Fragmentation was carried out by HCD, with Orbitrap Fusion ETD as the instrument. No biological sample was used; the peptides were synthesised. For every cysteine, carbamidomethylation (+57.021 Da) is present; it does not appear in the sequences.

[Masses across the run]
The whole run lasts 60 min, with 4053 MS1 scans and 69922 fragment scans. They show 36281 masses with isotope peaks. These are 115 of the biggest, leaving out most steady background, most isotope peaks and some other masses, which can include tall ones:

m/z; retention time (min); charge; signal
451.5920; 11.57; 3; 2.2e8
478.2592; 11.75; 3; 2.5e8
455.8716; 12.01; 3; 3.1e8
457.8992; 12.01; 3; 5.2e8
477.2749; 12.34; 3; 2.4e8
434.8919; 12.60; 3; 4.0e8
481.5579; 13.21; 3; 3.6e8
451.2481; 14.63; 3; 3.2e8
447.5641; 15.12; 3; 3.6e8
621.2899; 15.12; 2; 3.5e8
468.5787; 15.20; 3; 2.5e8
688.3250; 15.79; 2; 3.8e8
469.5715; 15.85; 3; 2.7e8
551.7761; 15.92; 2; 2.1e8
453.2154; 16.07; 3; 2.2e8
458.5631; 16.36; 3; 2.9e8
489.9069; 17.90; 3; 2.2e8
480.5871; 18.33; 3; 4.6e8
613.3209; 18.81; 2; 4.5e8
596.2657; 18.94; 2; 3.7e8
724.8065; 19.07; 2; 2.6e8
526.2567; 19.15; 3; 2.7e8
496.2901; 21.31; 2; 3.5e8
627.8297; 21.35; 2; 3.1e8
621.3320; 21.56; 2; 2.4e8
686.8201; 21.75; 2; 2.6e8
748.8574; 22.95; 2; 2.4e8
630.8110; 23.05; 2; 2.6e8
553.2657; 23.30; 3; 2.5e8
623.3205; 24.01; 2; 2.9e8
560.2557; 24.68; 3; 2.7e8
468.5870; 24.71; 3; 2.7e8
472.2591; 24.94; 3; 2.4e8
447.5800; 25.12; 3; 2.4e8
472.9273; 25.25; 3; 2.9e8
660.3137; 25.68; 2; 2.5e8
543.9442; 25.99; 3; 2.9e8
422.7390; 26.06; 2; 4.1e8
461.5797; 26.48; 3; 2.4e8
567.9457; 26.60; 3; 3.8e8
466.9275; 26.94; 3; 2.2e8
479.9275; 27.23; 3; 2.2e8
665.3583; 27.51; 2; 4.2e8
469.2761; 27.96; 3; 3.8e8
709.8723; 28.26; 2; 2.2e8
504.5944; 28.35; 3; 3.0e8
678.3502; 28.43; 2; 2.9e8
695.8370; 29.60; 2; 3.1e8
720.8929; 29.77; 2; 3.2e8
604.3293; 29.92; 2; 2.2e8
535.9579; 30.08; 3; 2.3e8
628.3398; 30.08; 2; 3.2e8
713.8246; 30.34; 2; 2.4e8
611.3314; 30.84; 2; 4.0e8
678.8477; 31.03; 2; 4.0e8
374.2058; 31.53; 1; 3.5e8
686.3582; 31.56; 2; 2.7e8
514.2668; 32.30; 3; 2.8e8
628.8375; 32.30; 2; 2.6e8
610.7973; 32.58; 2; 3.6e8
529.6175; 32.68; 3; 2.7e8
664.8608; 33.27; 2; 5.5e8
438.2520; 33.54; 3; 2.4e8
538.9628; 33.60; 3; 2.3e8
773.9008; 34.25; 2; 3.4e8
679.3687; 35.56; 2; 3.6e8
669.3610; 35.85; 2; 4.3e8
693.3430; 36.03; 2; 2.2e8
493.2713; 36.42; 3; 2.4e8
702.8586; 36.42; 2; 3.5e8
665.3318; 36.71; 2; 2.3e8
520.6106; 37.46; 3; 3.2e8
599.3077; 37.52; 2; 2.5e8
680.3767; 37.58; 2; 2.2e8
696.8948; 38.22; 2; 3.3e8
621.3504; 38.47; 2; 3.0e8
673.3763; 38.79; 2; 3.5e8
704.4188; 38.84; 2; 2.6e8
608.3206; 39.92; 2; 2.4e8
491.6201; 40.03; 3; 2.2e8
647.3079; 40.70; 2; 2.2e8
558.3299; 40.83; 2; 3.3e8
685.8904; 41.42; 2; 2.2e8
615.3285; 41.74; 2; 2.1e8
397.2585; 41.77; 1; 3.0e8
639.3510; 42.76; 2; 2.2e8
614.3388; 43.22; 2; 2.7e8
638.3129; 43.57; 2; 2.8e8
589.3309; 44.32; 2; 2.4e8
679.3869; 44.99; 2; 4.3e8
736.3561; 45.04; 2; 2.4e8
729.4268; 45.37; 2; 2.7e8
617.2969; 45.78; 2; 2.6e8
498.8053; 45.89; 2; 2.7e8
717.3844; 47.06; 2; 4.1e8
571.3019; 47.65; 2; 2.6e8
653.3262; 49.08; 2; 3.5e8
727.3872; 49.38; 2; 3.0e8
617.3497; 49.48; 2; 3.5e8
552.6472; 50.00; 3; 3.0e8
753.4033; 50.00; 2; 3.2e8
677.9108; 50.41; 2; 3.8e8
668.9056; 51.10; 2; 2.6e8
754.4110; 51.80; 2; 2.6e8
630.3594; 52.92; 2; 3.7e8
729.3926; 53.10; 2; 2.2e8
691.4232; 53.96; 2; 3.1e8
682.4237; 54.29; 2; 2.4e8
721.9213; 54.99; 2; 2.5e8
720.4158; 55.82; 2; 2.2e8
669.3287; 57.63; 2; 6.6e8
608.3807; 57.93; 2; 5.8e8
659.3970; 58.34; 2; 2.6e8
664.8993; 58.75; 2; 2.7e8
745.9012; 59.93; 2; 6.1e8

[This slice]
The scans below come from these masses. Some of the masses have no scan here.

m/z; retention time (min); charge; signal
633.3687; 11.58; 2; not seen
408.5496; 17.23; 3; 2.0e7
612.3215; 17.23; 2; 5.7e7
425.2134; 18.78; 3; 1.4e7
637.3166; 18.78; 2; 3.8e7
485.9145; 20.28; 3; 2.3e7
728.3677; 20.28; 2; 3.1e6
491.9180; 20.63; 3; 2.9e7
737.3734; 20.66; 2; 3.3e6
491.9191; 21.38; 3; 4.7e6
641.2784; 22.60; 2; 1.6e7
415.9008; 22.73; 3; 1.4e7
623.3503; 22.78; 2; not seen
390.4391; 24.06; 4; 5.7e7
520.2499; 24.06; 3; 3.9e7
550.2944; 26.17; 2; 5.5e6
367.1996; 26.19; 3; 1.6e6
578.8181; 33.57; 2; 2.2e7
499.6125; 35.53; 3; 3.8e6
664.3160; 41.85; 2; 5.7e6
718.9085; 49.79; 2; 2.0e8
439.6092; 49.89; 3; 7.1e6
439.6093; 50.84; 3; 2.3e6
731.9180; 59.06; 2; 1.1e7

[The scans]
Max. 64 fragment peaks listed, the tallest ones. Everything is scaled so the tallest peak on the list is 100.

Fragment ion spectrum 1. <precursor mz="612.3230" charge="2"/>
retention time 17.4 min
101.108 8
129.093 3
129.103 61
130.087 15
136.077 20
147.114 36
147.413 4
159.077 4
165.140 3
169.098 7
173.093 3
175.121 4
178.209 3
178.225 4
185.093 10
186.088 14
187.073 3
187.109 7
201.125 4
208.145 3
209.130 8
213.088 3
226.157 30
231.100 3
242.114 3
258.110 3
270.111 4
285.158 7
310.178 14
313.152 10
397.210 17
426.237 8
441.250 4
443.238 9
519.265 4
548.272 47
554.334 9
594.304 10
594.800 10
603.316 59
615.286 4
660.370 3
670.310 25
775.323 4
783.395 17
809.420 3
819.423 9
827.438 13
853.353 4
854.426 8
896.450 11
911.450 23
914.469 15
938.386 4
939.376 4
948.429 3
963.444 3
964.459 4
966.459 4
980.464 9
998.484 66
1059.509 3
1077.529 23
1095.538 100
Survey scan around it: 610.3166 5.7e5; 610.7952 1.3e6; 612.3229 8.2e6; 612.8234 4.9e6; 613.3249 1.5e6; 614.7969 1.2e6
Assigned peaks: 147.11 = y(1) | 310.18 = y(2) | 397.21 = y(3) | 670.31 = y(6) | 783.40 = y(7) | 854.43 = y(8) | 911.45 = y(9) | 998.48 = y(10) | 1095.54 = y(11) | 548.27 = y(11)++ | 226.16 = b(2) | 441.25 = b(5) | 554.33 = b(6) | 827.44 = b(9) | 914.47 = b(10) | 1077.53 = b(11) | 129.10 = y(1)-H2O | 130.09 = y(1)-NH3 | 208.15 = b(2)-H2O | 209.13 = b(2)-NH3 | 809.42 = b(9)-H2O | 896.45 = b(10)-H2O | 1059.51 = b(11)-H2O | 101.11 = a(1) | 603.32 = precursor-H2O++ | 185.09 = int(PS) | 242.11 = int(PSG) | 313.15 = int(PSGA) | 426.24 = int(PSGAL) | 136.08 = imm(Y)
Best match: KPSGALGSESYK
Estimated probability: 0.99
Other possibilities: none found

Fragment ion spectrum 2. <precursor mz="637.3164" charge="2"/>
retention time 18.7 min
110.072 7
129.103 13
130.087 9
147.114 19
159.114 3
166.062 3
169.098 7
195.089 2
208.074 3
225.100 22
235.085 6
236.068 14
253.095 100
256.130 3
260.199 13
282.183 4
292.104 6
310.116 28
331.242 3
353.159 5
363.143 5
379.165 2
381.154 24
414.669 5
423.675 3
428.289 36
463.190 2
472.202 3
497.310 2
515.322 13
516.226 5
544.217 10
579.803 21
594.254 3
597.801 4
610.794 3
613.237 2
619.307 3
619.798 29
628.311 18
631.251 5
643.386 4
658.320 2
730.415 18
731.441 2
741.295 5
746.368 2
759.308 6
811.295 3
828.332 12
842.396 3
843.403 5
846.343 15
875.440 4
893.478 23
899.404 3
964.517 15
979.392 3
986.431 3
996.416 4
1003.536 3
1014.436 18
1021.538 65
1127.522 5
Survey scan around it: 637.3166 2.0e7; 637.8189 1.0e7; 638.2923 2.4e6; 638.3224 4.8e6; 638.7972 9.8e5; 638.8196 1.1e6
Assigned peaks: 147.11 = y(1) | 260.20 = y(2) | 428.29 = y(4) | 515.32 = y(5) | 643.39 = y(6) | 730.42 = y(7) | 893.48 = y(8) | 964.52 = y(9) | 1021.54 = y(10) | 579.80 = y(11)++ | 253.10 = b(2) | 310.12 = b(3) | 381.15 = b(4) | 544.22 = b(5) | 631.25 = b(6) | 759.31 = b(7) | 846.34 = b(8) | 423.68 = b(8)++ | 472.20 = b(9)++ | 1014.44 = b(10) | 1127.52 = b(11) | 129.10 = y(1)-H2O | 130.09 = y(1)-NH3 | 497.31 = y(5)-H2O | 1003.54 = y(10)-H2O | 235.09 = b(2)-H2O | 292.10 = b(3)-H2O | 363.14 = b(4)-H2O | 613.24 = b(6)-H2O | 741.30 = b(7)-H2O | 828.33 = b(8)-H2O | 414.67 = b(8)-H2O++ | 996.42 = b(10)-H2O | 225.10 = a(2) | 353.16 = a(4) | 516.23 = a(5) | 986.43 = a(10) | 628.31 = precursor-H2O++ | 169.10 = int(PA) | 195.09 = int(HG) | 256.13 = int(SPA) | 282.18 = int(PAI) | 379.17 = int(YSQ) | 110.07 = imm(H)
Best match: DHGAYSQSPAIK
Estimated probability: 0.99
Other possibilities: none found

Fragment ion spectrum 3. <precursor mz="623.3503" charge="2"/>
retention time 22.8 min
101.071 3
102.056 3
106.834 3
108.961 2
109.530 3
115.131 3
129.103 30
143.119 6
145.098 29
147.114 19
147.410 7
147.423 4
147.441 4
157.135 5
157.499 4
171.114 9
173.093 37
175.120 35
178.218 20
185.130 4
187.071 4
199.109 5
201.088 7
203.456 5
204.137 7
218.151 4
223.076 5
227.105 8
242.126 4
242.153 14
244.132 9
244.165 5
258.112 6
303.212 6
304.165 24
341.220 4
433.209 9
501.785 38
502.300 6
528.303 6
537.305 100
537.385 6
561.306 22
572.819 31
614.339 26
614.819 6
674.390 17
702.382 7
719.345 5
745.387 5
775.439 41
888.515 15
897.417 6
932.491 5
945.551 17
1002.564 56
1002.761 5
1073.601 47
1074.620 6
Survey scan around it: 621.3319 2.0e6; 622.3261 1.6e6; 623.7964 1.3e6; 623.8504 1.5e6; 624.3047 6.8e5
Assigned peaks: 175.12 = y(1) | 304.17 = y(2) | 433.21 = y(3) | 561.31 = y(4) | 674.39 = y(5) | 775.44 = y(6) | 888.52 = y(7) | 945.55 = y(8) | 1002.56 = y(9) | 501.79 = y(9)++ | 1073.60 = y(10) | 537.31 = y(10)++ | 572.82 = y(11)++ | 173.09 = b(2) | 244.13 = b(3) | 528.30 = y(10)-H2O++ | 145.10 = a(2) | 614.34 = precursor-H2O++ | 614.82 = precursor-NH3++ | 143.12 = int(GL-CO) | 171.11 = int(GL) | 102.06 = imm(E) | 1074.62 = y(10) 13C
Best match: TAAGGLTLKEER
Estimated probability: 0.99
Other possibilities: none found

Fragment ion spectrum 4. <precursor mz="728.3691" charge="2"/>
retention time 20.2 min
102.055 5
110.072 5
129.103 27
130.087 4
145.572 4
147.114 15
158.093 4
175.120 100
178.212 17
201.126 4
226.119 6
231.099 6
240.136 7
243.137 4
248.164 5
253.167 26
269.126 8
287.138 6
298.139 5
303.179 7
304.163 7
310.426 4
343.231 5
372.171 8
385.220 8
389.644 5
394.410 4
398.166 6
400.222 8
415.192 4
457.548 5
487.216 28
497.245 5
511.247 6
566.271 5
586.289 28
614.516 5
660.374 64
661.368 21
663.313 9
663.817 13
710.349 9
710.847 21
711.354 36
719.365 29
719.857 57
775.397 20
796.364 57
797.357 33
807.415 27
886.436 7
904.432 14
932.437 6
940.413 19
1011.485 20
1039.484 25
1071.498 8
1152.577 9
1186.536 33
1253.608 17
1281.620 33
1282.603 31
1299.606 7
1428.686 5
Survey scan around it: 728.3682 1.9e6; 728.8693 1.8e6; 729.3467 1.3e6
Assigned peaks: 175.12 = y(1) | 304.16 = y(2) | 660.37 = y(6) | 775.40 = y(7) | 886.44 = y(8) | 1071.50 = y(10) | 1186.54 = y(11) | 385.22 = b(3) | 796.36 = b(7) | 940.41 = b(9) | 1039.48 = b(10) | 1152.58 = b(11) | 1281.62 = b(12) | 158.09 = y(1)-NH3 | 287.14 = y(2)-NH3 | 400.22 = y(3)-NH3 | 253.17 = b(2)-NH3 | 663.31 = b(6)-H2O | 511.25 = b(10)-H2O++ | 1011.49 = a(10) | 1253.61 = a(12) | 719.37 = precursor-H2O++ | 719.86 = precursor-NH3++ | 243.14 = int(IE) | 102.06 = imm(E) | 661.37 = y(6) 13C | 797.36 = b(7) 13C | 1282.60 = b(12) 13C
Best match: LRDGQE[Dehydrated]DGSVIER
Estimated probability: 0.65
Other possibilities: LRD[Dehydrated]GQEDGSVIER (0.10); LRDGQED[Dehydrated]GSVIER (0.05); something unlisted (0.20)

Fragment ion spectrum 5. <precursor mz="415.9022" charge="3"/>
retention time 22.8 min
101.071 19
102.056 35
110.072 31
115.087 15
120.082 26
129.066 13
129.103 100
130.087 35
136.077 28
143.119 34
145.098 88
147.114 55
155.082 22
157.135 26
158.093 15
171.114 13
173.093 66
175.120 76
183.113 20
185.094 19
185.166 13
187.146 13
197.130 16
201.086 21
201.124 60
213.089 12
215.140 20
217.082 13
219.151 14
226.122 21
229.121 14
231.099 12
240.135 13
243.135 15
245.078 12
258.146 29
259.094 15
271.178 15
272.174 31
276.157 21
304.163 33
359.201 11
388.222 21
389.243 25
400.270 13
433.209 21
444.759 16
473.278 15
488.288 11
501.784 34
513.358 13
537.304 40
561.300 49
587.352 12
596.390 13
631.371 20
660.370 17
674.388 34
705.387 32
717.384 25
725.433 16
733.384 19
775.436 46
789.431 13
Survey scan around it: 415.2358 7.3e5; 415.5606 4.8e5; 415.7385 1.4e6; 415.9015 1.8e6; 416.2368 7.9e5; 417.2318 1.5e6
The same neutral mass as scan 3, in a different charge state and at about the same time. Shared peaks include scan 3's y(1), y(2), y(3), y(4), y(5), y(6), y(9)++ and y(10)++.
Assigned peaks: 175.12 = y(1) | 304.16 = y(2) | 433.21 = y(3) | 561.30 = y(4) | 674.39 = y(5) | 775.44 = y(6) | 388.22 = y(6)++ | 444.76 = y(7)++ | 473.28 = y(8)++ | 501.78 = y(9)++ | 537.30 = y(10)++ | 173.09 = b(2) | 158.09 = y(1)-NH3 | 155.08 = b(2)-H2O | 226.12 = b(3)-H2O | 145.10 = a(2) | 102.06 = imm(E)
Best match: TAAGGLTLKEER
Estimated probability: 0.99
Other possibilities: none found

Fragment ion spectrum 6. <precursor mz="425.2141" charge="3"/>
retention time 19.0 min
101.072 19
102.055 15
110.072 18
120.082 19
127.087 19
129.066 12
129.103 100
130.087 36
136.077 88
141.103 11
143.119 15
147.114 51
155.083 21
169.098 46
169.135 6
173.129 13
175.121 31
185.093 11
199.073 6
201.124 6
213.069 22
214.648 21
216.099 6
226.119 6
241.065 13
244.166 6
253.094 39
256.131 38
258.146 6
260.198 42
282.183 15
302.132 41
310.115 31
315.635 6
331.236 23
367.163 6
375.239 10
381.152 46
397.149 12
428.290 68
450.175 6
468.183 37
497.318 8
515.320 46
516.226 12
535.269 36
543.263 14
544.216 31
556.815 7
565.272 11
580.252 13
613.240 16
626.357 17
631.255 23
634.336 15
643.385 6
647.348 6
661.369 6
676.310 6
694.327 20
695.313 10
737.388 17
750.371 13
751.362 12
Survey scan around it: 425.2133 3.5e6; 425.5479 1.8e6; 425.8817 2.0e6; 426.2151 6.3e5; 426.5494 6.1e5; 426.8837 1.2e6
Same neutral mass as scan 2, in a different charge state and at about the same time. Shared peaks include scan 2's b(4), b(5), b(6), y(1), y(2), y(4), y(5) and y(6).
Assigned peaks: 147.11 = y(1) | 260.20 = y(2) | 331.24 = y(3) | 428.29 = y(4) | 214.65 = y(4)++ | 515.32 = y(5) | 643.39 = y(6) | 253.09 = b(2) | 310.12 = b(3) | 381.15 = b(4) | 544.22 = b(5) | 631.26 = b(6) | 129.10 = y(1)-H2O | 130.09 = y(1)-NH3 | 497.32 = y(5)-H2O | 626.36 = y(6)-NH3 | 613.24 = b(6)-H2O | 516.23 = a(5) | 129.07 = int(GA) | 141.10 = int(PA-CO) | 169.10 = int(PA) | 185.09 = int(SP) | 216.10 = int(SQ) | 256.13 = int(SPA) | 282.18 = int(PAI) | 101.07 = imm(Q) | 110.07 = imm(H) | 136.08 = imm(Y)
Best match: DHGAYSQSPAIK
Estimated probability: 0.99
Other possibilities: none found

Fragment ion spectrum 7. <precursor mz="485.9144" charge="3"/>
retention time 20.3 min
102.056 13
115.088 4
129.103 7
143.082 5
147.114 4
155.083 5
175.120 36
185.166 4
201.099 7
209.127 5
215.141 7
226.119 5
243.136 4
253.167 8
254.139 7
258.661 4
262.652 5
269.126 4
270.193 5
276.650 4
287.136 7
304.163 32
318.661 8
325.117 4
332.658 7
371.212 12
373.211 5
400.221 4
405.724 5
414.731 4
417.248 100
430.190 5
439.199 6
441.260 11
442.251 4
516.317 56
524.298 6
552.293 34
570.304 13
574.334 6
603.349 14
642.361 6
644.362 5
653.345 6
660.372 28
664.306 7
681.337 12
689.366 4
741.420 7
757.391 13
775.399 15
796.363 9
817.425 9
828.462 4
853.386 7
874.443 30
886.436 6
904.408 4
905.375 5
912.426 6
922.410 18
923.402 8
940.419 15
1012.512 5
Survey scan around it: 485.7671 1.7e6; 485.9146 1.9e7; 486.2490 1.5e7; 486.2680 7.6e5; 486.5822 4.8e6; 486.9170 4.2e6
Assigned peaks: 175.12 = y(1) | 304.16 = y(2) | 417.25 = y(3) | 209.13 = y(3)++ | 516.32 = y(4) | 258.66 = y(4)++ | 603.35 = y(5) | 660.37 = y(6) | 775.40 = y(7) | 270.19 = b(2) | 552.29 = b(5) | 276.65 = b(5)++ | 681.34 = b(6) | 796.36 = b(7) | 853.39 = b(8) | 940.42 = b(9) | 287.14 = y(2)-NH3 | 400.22 = y(3)-NH3 | 642.36 = y(6)-H2O | 757.39 = y(7)-H2O | 886.44 = y(8)-H2O | 253.17 = b(2)-NH3 | 664.31 = b(6)-NH3 | 332.66 = b(6)-NH3++ | 922.41 = b(9)-H2O | 524.30 = a(5) | 653.35 = a(6) | 912.43 = a(9) | 215.14 = int(IE-CO) | 243.14 = int(IE) | 102.06 = imm(E) | 923.40 = b(9)-H2O 13C
Best match: LRD[Dehydrated]GQEDGSVIER
Estimated probability: 0.45
Other possibilities: LRDGQE[Dehydrated]DGSVIER (0.40); something unlisted (0.15)

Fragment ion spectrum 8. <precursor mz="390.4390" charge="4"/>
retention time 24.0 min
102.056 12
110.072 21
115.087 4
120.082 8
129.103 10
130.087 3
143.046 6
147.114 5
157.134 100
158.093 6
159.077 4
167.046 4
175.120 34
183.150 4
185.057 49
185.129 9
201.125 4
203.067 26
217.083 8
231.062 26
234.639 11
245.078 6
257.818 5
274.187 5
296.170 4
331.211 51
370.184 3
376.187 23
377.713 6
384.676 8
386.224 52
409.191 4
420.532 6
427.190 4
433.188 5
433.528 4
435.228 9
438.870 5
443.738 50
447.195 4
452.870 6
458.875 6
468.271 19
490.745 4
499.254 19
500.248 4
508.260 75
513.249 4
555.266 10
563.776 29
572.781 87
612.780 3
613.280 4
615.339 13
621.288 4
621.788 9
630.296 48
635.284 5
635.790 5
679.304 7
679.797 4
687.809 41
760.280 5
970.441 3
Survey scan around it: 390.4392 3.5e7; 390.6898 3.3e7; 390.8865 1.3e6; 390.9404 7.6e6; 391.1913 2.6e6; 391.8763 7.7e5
Assigned peaks: 175.12 = y(1) | 274.19 = y(2) | 331.21 = y(3) | 468.27 = y(4) | 234.64 = y(4)++ | 615.34 = y(5) | 386.22 = y(6)++ | 257.82 = y(6)+++ | 443.74 = y(7)++ | 508.26 = y(8)++ | 572.78 = y(9)++ | 630.30 = y(10)++ | 420.53 = y(10)+++ | 687.81 = y(11)++ | 458.88 = y(11)+++ | 185.13 = b(2) | 158.09 = y(1)-NH3 | 377.71 = y(6)-NH3++ | 435.23 = y(7)-NH3++ | 499.25 = y(8)-H2O++ | 563.78 = y(9)-H2O++ | 621.29 = y(10)-H2O++ | 621.79 = y(10)-NH3++ | 157.13 = a(2) | 203.07 = int(DD-CO) | 217.08 = int(DE-CO) | 231.06 = int(DD) | 245.08 = int(DE) | 102.06 = imm(E) | 110.07 = imm(H) | 120.08 = imm(F)
Best match: AIDDEEDRFHGVR
Estimated probability: 0.99
Other possibilities: none found

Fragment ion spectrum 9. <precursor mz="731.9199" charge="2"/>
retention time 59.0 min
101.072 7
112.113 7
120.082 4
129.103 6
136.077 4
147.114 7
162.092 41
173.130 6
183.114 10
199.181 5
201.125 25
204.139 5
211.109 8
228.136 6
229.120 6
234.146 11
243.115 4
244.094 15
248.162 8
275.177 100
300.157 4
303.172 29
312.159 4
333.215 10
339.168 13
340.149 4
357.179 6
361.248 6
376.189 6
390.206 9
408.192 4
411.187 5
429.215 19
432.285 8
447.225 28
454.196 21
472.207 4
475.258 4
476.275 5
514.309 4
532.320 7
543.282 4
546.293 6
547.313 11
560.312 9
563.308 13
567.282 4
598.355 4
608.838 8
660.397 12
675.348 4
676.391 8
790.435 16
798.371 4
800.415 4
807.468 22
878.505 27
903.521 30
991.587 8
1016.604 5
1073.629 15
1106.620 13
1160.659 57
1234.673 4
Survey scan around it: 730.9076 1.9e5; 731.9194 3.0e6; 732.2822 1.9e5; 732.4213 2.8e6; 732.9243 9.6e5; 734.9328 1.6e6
Assigned peaks: 147.11 = y(1) | 248.16 = y(2) | 361.25 = y(3) | 476.28 = y(4) | 563.31 = y(5) | 676.39 = y(6) | 790.44 = y(7) | 903.52 = y(8) | 1016.60 = y(9) | 1073.63 = y(10) | 1160.66 = y(11) | 303.17 = b(2) | 390.21 = b(3) | 447.23 = b(4) | 560.31 = b(5) | 129.10 = y(1)-H2O | 429.22 = b(4)-H2O | 112.11 = a(1) | 275.18 = a(2) | 532.32 = a(5) | 173.13 = int(LS-CO) | 183.11 = int(LS-H2O) | 201.13 = int(LS) | 228.14 = int(LN) | 229.12 = int(DI) | 136.08 = imm(Y)
Best match: [Delta:H(2)C(2)]-IYSGILNLSDITK
Estimated probability: 0.80
Other possibilities: something unlisted (0.20)

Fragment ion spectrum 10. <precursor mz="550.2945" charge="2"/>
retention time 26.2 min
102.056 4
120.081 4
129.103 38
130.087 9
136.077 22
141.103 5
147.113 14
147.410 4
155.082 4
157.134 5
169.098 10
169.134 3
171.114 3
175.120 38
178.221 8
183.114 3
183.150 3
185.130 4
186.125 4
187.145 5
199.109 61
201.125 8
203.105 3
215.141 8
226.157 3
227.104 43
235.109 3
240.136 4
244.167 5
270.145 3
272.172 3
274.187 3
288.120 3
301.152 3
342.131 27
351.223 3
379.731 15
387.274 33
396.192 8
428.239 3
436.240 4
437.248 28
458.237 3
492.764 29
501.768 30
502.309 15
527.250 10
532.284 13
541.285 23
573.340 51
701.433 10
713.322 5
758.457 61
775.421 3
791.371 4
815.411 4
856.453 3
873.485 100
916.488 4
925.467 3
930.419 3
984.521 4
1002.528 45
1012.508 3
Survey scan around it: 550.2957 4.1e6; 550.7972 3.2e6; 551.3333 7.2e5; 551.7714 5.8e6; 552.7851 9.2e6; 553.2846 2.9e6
Assigned peaks: 175.12 = y(1) | 274.19 = y(2) | 387.27 = y(3) | 573.34 = y(5) | 701.43 = y(6) | 351.22 = y(6)++ | 758.46 = y(7) | 379.73 = y(7)++ | 873.49 = y(8) | 437.25 = y(8)++ | 1002.53 = y(9) | 501.77 = y(9)++ | 227.10 = b(2) | 342.13 = b(3) | 527.25 = b(5) | 713.32 = b(7) | 925.47 = b(9) | 856.45 = y(8)-NH3 | 428.24 = y(8)-H2O++ | 984.52 = y(9)-H2O | 492.76 = y(9)-H2O++ | 199.11 = a(2) | 541.29 = precursor-H2O++ | 186.13 = int(GK) | 301.15 = int(DGK) | 102.06 = imm(E)
Best match: PEDGKADIVR
Estimated probability: 0.99
Other possibilities: none found

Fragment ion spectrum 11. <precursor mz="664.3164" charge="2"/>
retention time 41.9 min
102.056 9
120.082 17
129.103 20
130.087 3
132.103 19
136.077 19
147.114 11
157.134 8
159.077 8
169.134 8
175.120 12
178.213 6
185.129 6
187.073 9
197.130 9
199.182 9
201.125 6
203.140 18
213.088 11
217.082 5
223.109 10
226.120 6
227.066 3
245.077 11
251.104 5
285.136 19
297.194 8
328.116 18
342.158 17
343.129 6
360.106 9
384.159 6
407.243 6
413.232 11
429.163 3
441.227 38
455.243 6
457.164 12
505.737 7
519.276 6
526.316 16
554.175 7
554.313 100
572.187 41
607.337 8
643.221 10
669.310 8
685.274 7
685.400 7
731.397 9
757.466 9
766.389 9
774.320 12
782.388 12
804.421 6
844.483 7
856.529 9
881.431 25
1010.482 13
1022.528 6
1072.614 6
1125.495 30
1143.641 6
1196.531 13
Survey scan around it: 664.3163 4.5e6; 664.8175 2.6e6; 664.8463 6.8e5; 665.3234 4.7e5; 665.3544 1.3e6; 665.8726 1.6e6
Assigned peaks: 132.10 = y(1) | 203.14 = y(2) | 774.32 = y(7) | 285.14 = b(2) | 342.16 = b(3) | 441.23 = b(4) | 554.31 = b(5) | 766.39 = b(7) | 505.74 = b(9)++ | 1125.50 = b(10) | 1196.53 = b(11) | 185.13 = y(2)-H2O | 413.23 = a(4) | 526.32 = a(5) | 159.08 = int(DA-CO) | 187.07 = int(DA) | 213.09 = int(PD) | 217.08 = int(DE-CO) | 227.07 = int(DE-H2O) | 245.08 = int(DE) | 328.12 = int(PDD) | 360.11 = int(DDE) | 407.24 = int(HGVL) | 457.16 = int(PDDE) | 572.19 = int(PDDED) | 643.22 = int(PDDEDA) | 102.06 = imm(E) | 120.08 = imm(F)
Best match: FHGVLPDDEDAL
Estimated probability: 0.99
Other possibilities: none found

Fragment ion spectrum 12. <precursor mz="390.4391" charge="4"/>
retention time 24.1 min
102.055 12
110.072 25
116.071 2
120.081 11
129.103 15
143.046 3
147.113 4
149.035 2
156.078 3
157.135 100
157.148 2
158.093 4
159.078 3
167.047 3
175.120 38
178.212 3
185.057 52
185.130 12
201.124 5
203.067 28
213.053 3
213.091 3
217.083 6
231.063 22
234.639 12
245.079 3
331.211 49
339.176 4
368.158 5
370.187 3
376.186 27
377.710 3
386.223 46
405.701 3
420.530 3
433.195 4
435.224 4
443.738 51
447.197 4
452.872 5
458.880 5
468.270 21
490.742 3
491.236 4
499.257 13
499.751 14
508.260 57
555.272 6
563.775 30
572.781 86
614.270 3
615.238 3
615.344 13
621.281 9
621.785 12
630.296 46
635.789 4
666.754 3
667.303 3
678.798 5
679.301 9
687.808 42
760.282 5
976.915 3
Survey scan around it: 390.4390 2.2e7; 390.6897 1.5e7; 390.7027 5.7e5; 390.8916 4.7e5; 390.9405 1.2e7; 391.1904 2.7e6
The same precursor as scan 8 and at about the same time. Shared peaks include that scan's y(6)++, y(7)++, y(8)++, y(9)++, y(10)++, y(10)+++, y(11)++ and y(11)+++.
Assigned peaks: 175.12 = y(1) | 331.21 = y(3) | 468.27 = y(4) | 234.64 = y(4)++ | 615.34 = y(5) | 386.22 = y(6)++ | 443.74 = y(7)++ | 508.26 = y(8)++ | 339.18 = y(8)+++ | 572.78 = y(9)++ | 630.30 = y(10)++ | 420.53 = y(10)+++ | 687.81 = y(11)++ | 458.88 = y(11)+++ | 185.13 = b(2) | 158.09 = y(1)-NH3 | 377.71 = y(6)-NH3++ | 435.22 = y(7)-NH3++ | 499.26 = y(8)-H2O++ | 499.75 = y(8)-NH3++ | 563.78 = y(9)-H2O++ | 621.79 = y(10)-NH3++ | 678.80 = y(11)-H2O++ | 679.30 = y(11)-NH3++ | 157.14 = a(2) | 203.07 = int(DD-CO) | 217.08 = int(DE-CO) | 231.06 = int(DD) | 245.08 = int(DE) | 102.06 = imm(E) | 110.07 = imm(H) | 120.08 = imm(F)
Best match: AIDDEEDRFHGVR
Estimated probability: 0.99
Other possibilities: none found

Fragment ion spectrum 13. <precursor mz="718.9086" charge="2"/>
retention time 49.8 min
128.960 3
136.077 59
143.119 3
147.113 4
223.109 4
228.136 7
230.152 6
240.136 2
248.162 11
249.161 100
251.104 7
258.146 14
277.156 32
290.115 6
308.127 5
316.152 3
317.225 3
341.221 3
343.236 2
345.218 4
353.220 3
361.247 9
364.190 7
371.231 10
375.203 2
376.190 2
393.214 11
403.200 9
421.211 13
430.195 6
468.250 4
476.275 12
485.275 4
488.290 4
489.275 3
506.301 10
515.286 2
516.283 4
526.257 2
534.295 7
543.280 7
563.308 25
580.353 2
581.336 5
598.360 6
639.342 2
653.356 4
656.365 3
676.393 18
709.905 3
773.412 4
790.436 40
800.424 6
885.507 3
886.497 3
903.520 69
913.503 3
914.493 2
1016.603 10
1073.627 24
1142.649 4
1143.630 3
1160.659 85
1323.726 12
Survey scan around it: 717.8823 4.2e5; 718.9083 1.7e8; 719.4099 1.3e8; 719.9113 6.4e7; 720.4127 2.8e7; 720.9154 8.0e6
Assigned peaks: 147.11 = y(1) | 248.16 = y(2) | 361.25 = y(3) | 476.28 = y(4) | 563.31 = y(5) | 676.39 = y(6) | 790.44 = y(7) | 903.52 = y(8) | 1016.60 = y(9) | 1073.63 = y(10) | 1160.66 = y(11) | 1323.73 = y(12) | 277.16 = b(2) | 364.19 = b(3) | 421.21 = b(4) | 534.30 = b(5) | 230.15 = y(2)-H2O | 343.24 = y(3)-H2O | 773.41 = y(7)-NH3 | 885.51 = y(8)-H2O | 886.50 = y(8)-NH3 | 1142.65 = y(11)-H2O | 1143.63 = y(11)-NH3 | 653.36 = y(12)-H2O++ | 403.20 = b(4)-H2O | 516.28 = b(5)-H2O | 249.16 = a(2) | 393.21 = a(4) | 506.30 = a(5) | 709.91 = precursor-H2O++ | 223.11 = int(YS-CO) | 228.14 = int(LN) | 240.14 = int(SGI-H2O) | 251.10 = int(YS) | 258.15 = int(SGI) | 290.12 = int(YSG-H2O) | 308.13 = int(YSG) | 316.15 = int(LSD) | 341.22 = int(ILN) | 371.23 = int(SGIL) | 430.20 = int(NLSD) | 136.08 = imm(Y)
Best match: IYSGILNLSDITK
Estimated probability: 0.99
Other possibilities: none found

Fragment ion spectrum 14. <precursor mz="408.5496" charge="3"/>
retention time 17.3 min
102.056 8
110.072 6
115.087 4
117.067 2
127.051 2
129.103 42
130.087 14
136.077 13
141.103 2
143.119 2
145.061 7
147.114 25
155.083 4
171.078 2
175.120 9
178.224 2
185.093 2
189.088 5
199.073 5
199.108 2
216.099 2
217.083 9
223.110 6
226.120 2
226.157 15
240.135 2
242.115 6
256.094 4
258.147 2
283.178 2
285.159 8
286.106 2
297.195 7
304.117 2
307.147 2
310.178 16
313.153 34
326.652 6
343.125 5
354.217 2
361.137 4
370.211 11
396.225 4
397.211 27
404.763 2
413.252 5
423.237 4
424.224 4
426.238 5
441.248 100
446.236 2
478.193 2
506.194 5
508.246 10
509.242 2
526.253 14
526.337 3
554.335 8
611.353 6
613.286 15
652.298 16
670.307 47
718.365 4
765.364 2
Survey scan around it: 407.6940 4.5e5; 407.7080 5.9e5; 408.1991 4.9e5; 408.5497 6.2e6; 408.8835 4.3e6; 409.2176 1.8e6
Same neutral mass as scan 1, at another charge and at about the same time. Recurring here: scan 1's b(2), b(5), b(6), y(1), y(2), y(3) and y(6).
Assigned peaks: 147.11 = y(1) | 310.18 = y(2) | 397.21 = y(3) | 199.11 = y(3)++ | 526.25 = y(4) | 613.29 = y(5) | 307.15 = y(5)++ | 670.31 = y(6) | 226.16 = b(2) | 370.21 = b(4) | 441.25 = b(5) | 554.34 = b(6) | 611.35 = b(7) | 129.10 = y(1)-H2O | 130.09 = y(1)-NH3 | 508.25 = y(4)-H2O | 652.30 = y(6)-H2O | 326.65 = y(6)-H2O++ | 423.24 = b(5)-H2O | 424.22 = b(5)-NH3 | 413.25 = a(5) | 526.34 = a(6) | 117.07 = int(SG-CO) | 127.05 = int(SG-H2O) | 145.06 = int(SG) | 185.09 = int(PS) | 189.09 = int(SE-CO) | 199.07 = int(SE-H2O) | 216.10 = int(SGA) | 217.08 = int(SE) | 240.14 = int(LGS-H2O) | 242.12 = int(PSG) | 258.15 = int(LGS) | 286.11 = int(SES-H2O) | 304.12 = int(SES) | 313.15 = int(PSGA) | 361.14 = int(GSES) | 426.24 = int(PSGAL) | 102.06 = imm(E) | 136.08 = imm(Y) | 509.24 = y(4)-H2O 13C
Best match: KPSGALGSESYK
Estimated probability: 0.99
Other possibilities: none found

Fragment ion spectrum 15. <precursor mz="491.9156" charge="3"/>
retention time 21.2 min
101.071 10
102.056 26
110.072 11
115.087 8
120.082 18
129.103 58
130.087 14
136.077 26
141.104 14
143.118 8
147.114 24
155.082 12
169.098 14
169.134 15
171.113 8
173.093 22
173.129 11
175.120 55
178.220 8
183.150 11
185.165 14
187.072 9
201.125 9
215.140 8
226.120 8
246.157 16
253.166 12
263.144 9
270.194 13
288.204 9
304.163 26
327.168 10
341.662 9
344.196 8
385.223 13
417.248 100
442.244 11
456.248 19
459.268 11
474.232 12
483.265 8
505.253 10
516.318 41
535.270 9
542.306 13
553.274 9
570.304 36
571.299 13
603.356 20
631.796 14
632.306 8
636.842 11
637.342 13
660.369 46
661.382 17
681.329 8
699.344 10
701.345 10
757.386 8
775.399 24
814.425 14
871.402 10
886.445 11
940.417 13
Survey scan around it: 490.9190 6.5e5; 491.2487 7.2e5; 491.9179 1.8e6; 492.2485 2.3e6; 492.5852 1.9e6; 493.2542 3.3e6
Assigned peaks: 175.12 = y(1) | 304.16 = y(2) | 417.25 = y(3) | 516.32 = y(4) | 603.36 = y(5) | 660.37 = y(6) | 775.40 = y(7) | 270.19 = b(2) | 385.22 = b(3) | 442.24 = b(4) | 570.30 = b(5) | 699.34 = b(6) | 871.40 = b(8) | 757.39 = y(7)-H2O | 253.17 = b(2)-NH3 | 553.27 = b(5)-NH3 | 681.33 = b(6)-H2O | 341.66 = b(6)-NH3++ | 940.42 = b(9)-H2O | 542.31 = a(5) | 101.07 = imm(Q) | 102.06 = imm(E) | 571.30 = b(5) 13C | 661.38 = y(6) 13C
Best match: LRDGQEDGSVIER
Estimated probability: 0.90
Other possibilities: none found

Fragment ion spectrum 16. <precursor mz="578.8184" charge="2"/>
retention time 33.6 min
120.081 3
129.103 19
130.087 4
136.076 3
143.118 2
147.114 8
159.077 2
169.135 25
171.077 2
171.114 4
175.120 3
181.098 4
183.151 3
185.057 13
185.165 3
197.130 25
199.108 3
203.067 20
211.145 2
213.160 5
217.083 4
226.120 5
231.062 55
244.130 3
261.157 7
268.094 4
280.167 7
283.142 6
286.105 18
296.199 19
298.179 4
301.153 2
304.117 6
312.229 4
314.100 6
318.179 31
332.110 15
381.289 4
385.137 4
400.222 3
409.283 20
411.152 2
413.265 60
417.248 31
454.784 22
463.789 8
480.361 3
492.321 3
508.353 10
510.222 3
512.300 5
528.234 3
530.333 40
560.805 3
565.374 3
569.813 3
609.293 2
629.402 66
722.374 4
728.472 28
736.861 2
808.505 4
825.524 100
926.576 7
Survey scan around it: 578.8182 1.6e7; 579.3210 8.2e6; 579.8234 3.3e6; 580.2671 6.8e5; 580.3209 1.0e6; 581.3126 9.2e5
Assigned peaks: 147.11 = y(1) | 261.16 = y(2) | 318.18 = y(3) | 417.25 = y(4) | 530.33 = y(5) | 629.40 = y(6) | 728.47 = y(7) | 825.52 = y(8) | 413.27 = y(8)++ | 926.58 = y(9) | 463.79 = y(9)++ | 231.06 = b(2) | 332.11 = b(3) | 528.23 = b(5) | 129.10 = y(1)-H2O | 130.09 = y(1)-NH3 | 244.13 = y(2)-NH3 | 301.15 = y(3)-NH3 | 400.22 = y(4)-NH3 | 454.78 = y(9)-H2O++ | 512.30 = y(10)-H2O++ | 314.10 = b(3)-H2O | 411.15 = b(4)-H2O | 510.22 = b(5)-H2O | 609.29 = b(6)-H2O | 722.37 = b(7)-H2O | 203.07 = a(2) | 304.12 = a(3) | 569.81 = precursor-H2O++ | 169.14 = int(PV-CO) | 171.11 = int(TP-CO) | 181.10 = int(TP-H2O) | 185.17 = int(VL-CO) | 197.13 = int(PV) | 199.11 = int(TP) | 213.16 = int(VL) | 217.08 = int(DT) | 280.17 = int(TPV-H2O) | 296.20 = int(PVV) | 298.18 = int(TPV) | 312.23 = int(VVL) | 409.28 = int(PVVL) | 508.35 = int(PVVLV) | 565.37 = int(PVVLVG)
Best match: DDTPVVLVGNK
Estimated probability: 0.99
Other possibilities: none found

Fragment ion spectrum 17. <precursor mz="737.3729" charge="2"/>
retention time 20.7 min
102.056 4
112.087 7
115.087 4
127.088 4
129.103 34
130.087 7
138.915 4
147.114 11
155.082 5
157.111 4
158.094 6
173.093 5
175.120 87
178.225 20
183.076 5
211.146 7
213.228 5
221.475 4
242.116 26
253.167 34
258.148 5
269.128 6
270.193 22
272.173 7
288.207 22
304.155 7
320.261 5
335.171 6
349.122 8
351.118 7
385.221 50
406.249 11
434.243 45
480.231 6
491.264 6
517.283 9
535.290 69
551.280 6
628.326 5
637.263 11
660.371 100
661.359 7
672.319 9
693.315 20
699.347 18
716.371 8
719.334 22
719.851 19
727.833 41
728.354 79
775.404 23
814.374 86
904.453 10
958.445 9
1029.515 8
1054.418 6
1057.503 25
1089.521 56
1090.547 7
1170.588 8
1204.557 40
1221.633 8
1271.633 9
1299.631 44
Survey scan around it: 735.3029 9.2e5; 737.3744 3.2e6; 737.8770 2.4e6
The same neutral mass as scan 15, in a different charge state. Shared peaks include scan 15's b(2), b(3), b(6), y(1), y(2), y(6) and y(7).
Assigned peaks: 175.12 = y(1) | 304.16 = y(2) | 660.37 = y(6) | 775.40 = y(7) | 904.45 = y(8) | 1089.52 = y(10) | 1204.56 = y(11) | 270.19 = b(2) | 385.22 = b(3) | 699.35 = b(6) | 814.37 = b(7) | 958.45 = b(9) | 1057.50 = b(10) | 1170.59 = b(11) | 1299.63 = b(12) | 157.11 = y(1)-H2O | 158.09 = y(1)-NH3 | 672.32 = y(12)-NH3++ | 253.17 = b(2)-NH3 | 1029.52 = a(10) | 1271.63 = a(12) | 728.35 = precursor-H2O++ | 102.06 = imm(E) | 112.09 = imm(R-NH3)
Best match: LRDGQEDGSVIER
Estimated probability: 0.99
Other possibilities: none found

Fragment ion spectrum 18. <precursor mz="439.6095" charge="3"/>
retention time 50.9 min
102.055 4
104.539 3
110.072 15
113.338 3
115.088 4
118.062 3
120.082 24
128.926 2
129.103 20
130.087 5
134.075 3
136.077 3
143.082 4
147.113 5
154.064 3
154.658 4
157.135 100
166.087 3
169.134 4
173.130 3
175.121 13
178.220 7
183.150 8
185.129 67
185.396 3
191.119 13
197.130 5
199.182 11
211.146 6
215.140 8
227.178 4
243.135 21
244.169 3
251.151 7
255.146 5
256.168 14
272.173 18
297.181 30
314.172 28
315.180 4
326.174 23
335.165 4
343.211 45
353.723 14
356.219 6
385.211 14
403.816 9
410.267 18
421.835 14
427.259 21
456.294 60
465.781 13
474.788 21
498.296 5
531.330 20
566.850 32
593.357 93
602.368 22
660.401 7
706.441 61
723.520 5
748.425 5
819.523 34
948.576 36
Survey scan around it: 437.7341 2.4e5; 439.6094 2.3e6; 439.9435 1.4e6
Assigned peaks: 175.12 = y(1) | 272.17 = y(2) | 343.21 = y(3) | 456.29 = y(4) | 593.36 = y(5) | 297.18 = y(5)++ | 706.44 = y(6) | 353.72 = y(6)++ | 819.52 = y(7) | 410.27 = y(7)++ | 531.33 = y(9)++ | 143.08 = b(2) | 256.17 = b(3) | 385.21 = b(4) | 498.30 = b(5) | 255.15 = y(2)-NH3 | 115.09 = a(2) | 157.14 = int(AL-CO) | 185.13 = int(AL) | 199.18 = int(LI-CO) | 215.14 = int(LE-CO) | 227.18 = int(LI) | 243.14 = int(LE) | 251.15 = int(LH) | 314.17 = int(ALE) | 356.22 = int(LEL) | 427.26 = int(ALEL) | 102.06 = imm(E) | 110.07 = imm(H) | 315.18 = int(ALE) 13C
Best match: AALELILHLAPR
Estimated probability: 0.99
Other possibilities: none found

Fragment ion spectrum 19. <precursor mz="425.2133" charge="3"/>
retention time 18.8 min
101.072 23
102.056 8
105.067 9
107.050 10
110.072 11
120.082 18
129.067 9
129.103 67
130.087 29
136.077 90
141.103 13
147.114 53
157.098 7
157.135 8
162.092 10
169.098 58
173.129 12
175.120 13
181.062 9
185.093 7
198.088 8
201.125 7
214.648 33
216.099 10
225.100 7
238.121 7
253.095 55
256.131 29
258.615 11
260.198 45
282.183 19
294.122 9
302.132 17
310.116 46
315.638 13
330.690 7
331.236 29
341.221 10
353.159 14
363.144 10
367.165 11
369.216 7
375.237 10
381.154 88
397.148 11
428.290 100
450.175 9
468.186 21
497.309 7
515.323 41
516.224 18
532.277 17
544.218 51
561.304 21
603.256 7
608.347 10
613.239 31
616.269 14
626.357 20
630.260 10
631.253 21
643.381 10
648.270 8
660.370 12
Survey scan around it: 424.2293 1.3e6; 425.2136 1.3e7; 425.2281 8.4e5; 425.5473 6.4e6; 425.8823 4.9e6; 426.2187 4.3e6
The same neutral mass as scan 2, in a different charge state and at about the same time. Shared peaks include scan 2's b(4), b(5), b(6), y(1), y(2), y(4), y(5) and y(6).
Assigned peaks: 147.11 = y(1) | 260.20 = y(2) | 331.24 = y(3) | 428.29 = y(4) | 214.65 = y(4)++ | 515.32 = y(5) | 643.38 = y(6) | 253.10 = b(2) | 310.12 = b(3) | 381.15 = b(4) | 544.22 = b(5) | 631.25 = b(6) | 129.10 = y(1)-H2O | 130.09 = y(1)-NH3 | 497.31 = y(5)-H2O | 626.36 = y(6)-NH3 | 363.14 = b(4)-H2O | 613.24 = b(6)-H2O | 225.10 = a(2) | 353.16 = a(4) | 516.22 = a(5) | 603.26 = a(6) | 129.07 = int(GA) | 141.10 = int(PA-CO) | 157.10 = int(SP-CO) | 169.10 = int(PA) | 185.09 = int(SP) | 198.09 = int(SQ-H2O) | 216.10 = int(SQ) | 238.12 = int(SPA-H2O) | 256.13 = int(SPA) | 282.18 = int(PAI) | 369.22 = int(SPAI) | 101.07 = imm(Q) | 110.07 = imm(H) | 136.08 = imm(Y)
Best match: DHGAYSQSPAIK
Estimated probability: 0.99
Other possibilities: none found

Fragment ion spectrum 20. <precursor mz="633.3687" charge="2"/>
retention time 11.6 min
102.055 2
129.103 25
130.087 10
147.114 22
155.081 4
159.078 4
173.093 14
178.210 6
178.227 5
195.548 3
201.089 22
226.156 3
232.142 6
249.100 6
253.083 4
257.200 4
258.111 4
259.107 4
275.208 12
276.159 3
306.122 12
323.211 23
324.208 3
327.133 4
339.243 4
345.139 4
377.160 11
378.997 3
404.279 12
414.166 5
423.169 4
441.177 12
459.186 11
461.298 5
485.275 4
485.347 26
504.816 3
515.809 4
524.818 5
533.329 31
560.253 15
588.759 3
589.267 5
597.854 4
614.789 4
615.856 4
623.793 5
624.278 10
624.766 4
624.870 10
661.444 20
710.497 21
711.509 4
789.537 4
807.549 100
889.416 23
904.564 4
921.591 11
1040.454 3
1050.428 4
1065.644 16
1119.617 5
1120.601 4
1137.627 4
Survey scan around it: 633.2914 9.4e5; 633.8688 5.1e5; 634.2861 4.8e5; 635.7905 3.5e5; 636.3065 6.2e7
Assigned peaks: 147.11 = y(1) | 275.21 = y(2) | 485.35 = y(4) | 710.50 = y(6) | 807.55 = y(7) | 404.28 = y(7)++ | 921.59 = y(8) | 461.30 = y(8)++ | 504.82 = y(9)++ | 1065.64 = y(10) | 533.33 = y(10)++ | 597.85 = y(11)++ | 201.09 = b(2) | 258.11 = b(3) | 345.14 = b(4) | 459.19 = b(5) | 1119.62 = b(11) | 129.10 = y(1)-H2O | 130.09 = y(1)-NH3 | 257.20 = y(2)-H2O | 904.56 = y(8)-NH3 | 524.82 = y(10)-NH3++ | 327.13 = b(4)-H2O | 441.18 = b(5)-H2O | 173.09 = a(2) | 226.16 = int(PK) | 259.11 = int(GSN) | 323.21 = int(PPK) | 339.24 = int(KPL) | 661.44 = int(PPKPLK) | 102.06 = imm(E) | 711.51 = y(6) 13C
Best match: AEGSNPPKPLKK
Estimated probability: 0.99
Other possibilities: none found

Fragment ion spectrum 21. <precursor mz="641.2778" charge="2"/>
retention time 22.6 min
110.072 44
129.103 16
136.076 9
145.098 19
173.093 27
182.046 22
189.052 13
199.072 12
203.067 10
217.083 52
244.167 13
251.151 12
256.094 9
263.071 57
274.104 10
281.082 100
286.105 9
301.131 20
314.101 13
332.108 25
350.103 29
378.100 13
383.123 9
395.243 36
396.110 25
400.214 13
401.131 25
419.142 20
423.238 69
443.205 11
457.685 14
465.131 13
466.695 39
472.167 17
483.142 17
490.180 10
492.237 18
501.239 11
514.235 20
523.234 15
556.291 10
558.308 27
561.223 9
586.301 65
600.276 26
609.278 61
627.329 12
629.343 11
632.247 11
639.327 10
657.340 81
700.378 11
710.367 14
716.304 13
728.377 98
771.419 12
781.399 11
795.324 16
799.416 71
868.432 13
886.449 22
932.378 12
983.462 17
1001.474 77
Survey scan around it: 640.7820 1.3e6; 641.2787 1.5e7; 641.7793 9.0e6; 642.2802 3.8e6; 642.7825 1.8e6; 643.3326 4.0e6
Assigned peaks: 281.08 = y(2) | 396.11 = y(3) | 483.14 = y(4) | 173.09 = b(2) | 423.24 = b(4) | 586.30 = b(5) | 657.34 = b(6) | 728.38 = b(7) | 799.42 = b(8) | 400.21 = b(8)++ | 886.45 = b(9) | 1001.47 = b(10) | 501.24 = b(10)++ | 217.08 = y(2)-CH4SO | 263.07 = y(2)-H2O | 332.11 = y(3)-CH4SO | 378.10 = y(3)-H2O | 419.14 = y(4)-CH4SO | 465.13 = y(4)-H2O | 490.18 = y(5)-CH4SO | 561.22 = y(6)-CH4SO | 632.25 = y(7)-CH4SO | 795.32 = y(8)-CH4SO | 932.38 = y(9)-CH4SO | 639.33 = b(6)-H2O | 710.37 = b(7)-H2O | 781.40 = b(8)-H2O | 868.43 = b(9)-H2O | 983.46 = b(10)-H2O | 492.24 = b(10)-H2O++ | 145.10 = a(2) | 395.24 = a(4) | 558.31 = a(5) | 629.34 = a(6) | 700.38 = a(7) | 771.42 = a(8) | 609.28 = precursor-CH4SO++ | 203.07 = int(SD) | 251.15 = int(LH) | 256.09 = int(ASD-H2O) | 274.10 = int(ASD) | 301.13 = int(HY) | 350.10 = int(SDM[Oxidation]) | 443.21 = int(HYAA) | 110.07 = imm(H) | 136.08 = imm(Y)
Best match: TALHYAAASDM[Oxidation]D
Estimated probability: 0.99
Other possibilities: none found

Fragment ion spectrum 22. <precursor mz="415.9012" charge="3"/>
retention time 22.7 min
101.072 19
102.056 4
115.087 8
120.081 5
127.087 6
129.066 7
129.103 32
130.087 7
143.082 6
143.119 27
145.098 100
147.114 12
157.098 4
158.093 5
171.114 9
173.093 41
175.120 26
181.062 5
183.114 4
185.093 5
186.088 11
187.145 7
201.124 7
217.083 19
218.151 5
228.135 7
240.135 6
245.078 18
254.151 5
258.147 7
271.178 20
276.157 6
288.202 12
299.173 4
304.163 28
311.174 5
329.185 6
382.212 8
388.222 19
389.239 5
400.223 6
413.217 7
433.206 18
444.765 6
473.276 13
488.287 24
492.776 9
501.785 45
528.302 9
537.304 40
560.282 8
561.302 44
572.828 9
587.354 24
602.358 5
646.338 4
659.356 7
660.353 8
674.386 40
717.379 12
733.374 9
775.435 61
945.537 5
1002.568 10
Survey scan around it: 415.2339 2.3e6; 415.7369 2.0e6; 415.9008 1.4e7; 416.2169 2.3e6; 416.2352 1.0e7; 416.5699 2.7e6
Same precursor as scan 5 and at about the same time. Shared peaks include that scan's y(4), y(5), y(6), y(6)++, y(7)++, y(8)++, y(9)++ and y(10)++.
Assigned peaks: 175.12 = y(1) | 304.16 = y(2) | 433.21 = y(3) | 561.30 = y(4) | 674.39 = y(5) | 775.44 = y(6) | 388.22 = y(6)++ | 444.77 = y(7)++ | 945.54 = y(8) | 473.28 = y(8)++ | 1002.57 = y(9) | 501.79 = y(9)++ | 537.30 = y(10)++ | 572.83 = y(11)++ | 382.21 = y(11)+++ | 173.09 = b(2) | 158.09 = y(1)-NH3 | 329.19 = y(5)-NH3++ | 492.78 = y(9)-H2O++ | 528.30 = y(10)-H2O++ | 145.10 = a(2) | 101.07 = int(AG-CO) | 115.09 = int(AA-CO) | 129.07 = int(AG) | 143.08 = int(AA) | 143.12 = int(GL-CO) | 171.11 = int(GL) | 186.09 = int(AGG) | 228.14 = int(GGL) | 240.14 = int(KE-H2O) | 258.15 = int(KE) | 299.17 = int(AGGL) | 102.06 = imm(E)
Best match: TAAGGLTLKEER
Estimated probability: 0.99
Other possibilities: none found

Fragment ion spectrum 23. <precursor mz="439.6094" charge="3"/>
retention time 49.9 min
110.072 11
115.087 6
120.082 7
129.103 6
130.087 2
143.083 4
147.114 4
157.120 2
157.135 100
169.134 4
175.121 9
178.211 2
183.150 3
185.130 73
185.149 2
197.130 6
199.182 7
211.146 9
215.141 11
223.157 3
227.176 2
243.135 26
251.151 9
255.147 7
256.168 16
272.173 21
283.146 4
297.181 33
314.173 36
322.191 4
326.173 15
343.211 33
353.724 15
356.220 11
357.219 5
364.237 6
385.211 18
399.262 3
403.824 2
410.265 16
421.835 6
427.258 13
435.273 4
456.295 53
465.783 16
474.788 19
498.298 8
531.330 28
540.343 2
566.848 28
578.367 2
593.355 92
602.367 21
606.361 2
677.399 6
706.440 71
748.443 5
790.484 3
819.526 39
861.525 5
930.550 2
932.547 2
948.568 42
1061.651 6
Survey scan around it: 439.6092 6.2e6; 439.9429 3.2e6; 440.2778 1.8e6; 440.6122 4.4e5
The same precursor as scan 18. Shared peaks include scan 18's y(4), y(5), y(5)++, y(6), y(6)++, y(7), y(7)++ and y(9)++.
Assigned peaks: 175.12 = y(1) | 272.17 = y(2) | 343.21 = y(3) | 456.30 = y(4) | 593.36 = y(5) | 297.18 = y(5)++ | 706.44 = y(6) | 353.72 = y(6)++ | 819.53 = y(7) | 410.27 = y(7)++ | 1061.65 = y(9) | 531.33 = y(9)++ | 143.08 = b(2) | 256.17 = b(3) | 385.21 = b(4) | 498.30 = b(5) | 861.53 = b(8) | 255.15 = y(2)-NH3 | 115.09 = a(2) | 357.22 = a(4) | 157.14 = int(AL-CO) | 185.13 = int(AL) | 199.18 = int(LI-CO) | 215.14 = int(LE-CO) | 223.16 = int(LH-CO) | 227.18 = int(LI) | 243.14 = int(LE) | 251.15 = int(LH) | 314.17 = int(ALE) | 322.19 = int(HLA) | 356.22 = int(LEL) | 364.24 = int(ILH) | 427.26 = int(ALEL) | 435.27 = int(LHLA) | 110.07 = imm(H)
Best match: AALELILHLAPR
Estimated probability: 0.99
Other possibilities: none found

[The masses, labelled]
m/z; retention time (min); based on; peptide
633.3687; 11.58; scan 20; AEGSNPPKPLKK
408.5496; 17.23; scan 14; KPSGALGSESYK
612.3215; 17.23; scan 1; KPSGALGSESYK
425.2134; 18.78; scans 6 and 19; DHGAYSQSPAIK
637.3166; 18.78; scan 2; DHGAYSQSPAIK
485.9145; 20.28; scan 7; LRD[Dehydrated]GQEDGSVIER (site uncertain)
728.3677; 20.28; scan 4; LRDGQE[Dehydrated]DGSVIER (uncertain)
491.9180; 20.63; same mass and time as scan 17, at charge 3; LRDGQEDGSVIER
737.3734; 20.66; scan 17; LRDGQEDGSVIER
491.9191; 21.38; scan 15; LRDGQEDGSVIER
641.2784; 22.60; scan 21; TALHYAAASDM[Oxidation]D
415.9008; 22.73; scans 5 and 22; TAAGGLTLKEER
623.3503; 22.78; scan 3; TAAGGLTLKEER
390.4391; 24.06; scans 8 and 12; AIDDEEDRFHGVR
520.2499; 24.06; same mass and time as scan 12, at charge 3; AIDDEEDRFHGVR
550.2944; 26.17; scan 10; PEDGKADIVR
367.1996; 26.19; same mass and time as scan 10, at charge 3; PEDGKADIVR
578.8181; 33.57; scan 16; DDTPVVLVGNK
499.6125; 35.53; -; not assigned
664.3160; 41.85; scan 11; FHGVLPDDEDAL
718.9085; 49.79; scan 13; IYSGILNLSDITK
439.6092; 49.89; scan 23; AALELILHLAPR
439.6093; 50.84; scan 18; AALELILHLAPR
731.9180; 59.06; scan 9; [Delta:H(2)C(2)]-IYSGILNLSDITK (uncertain)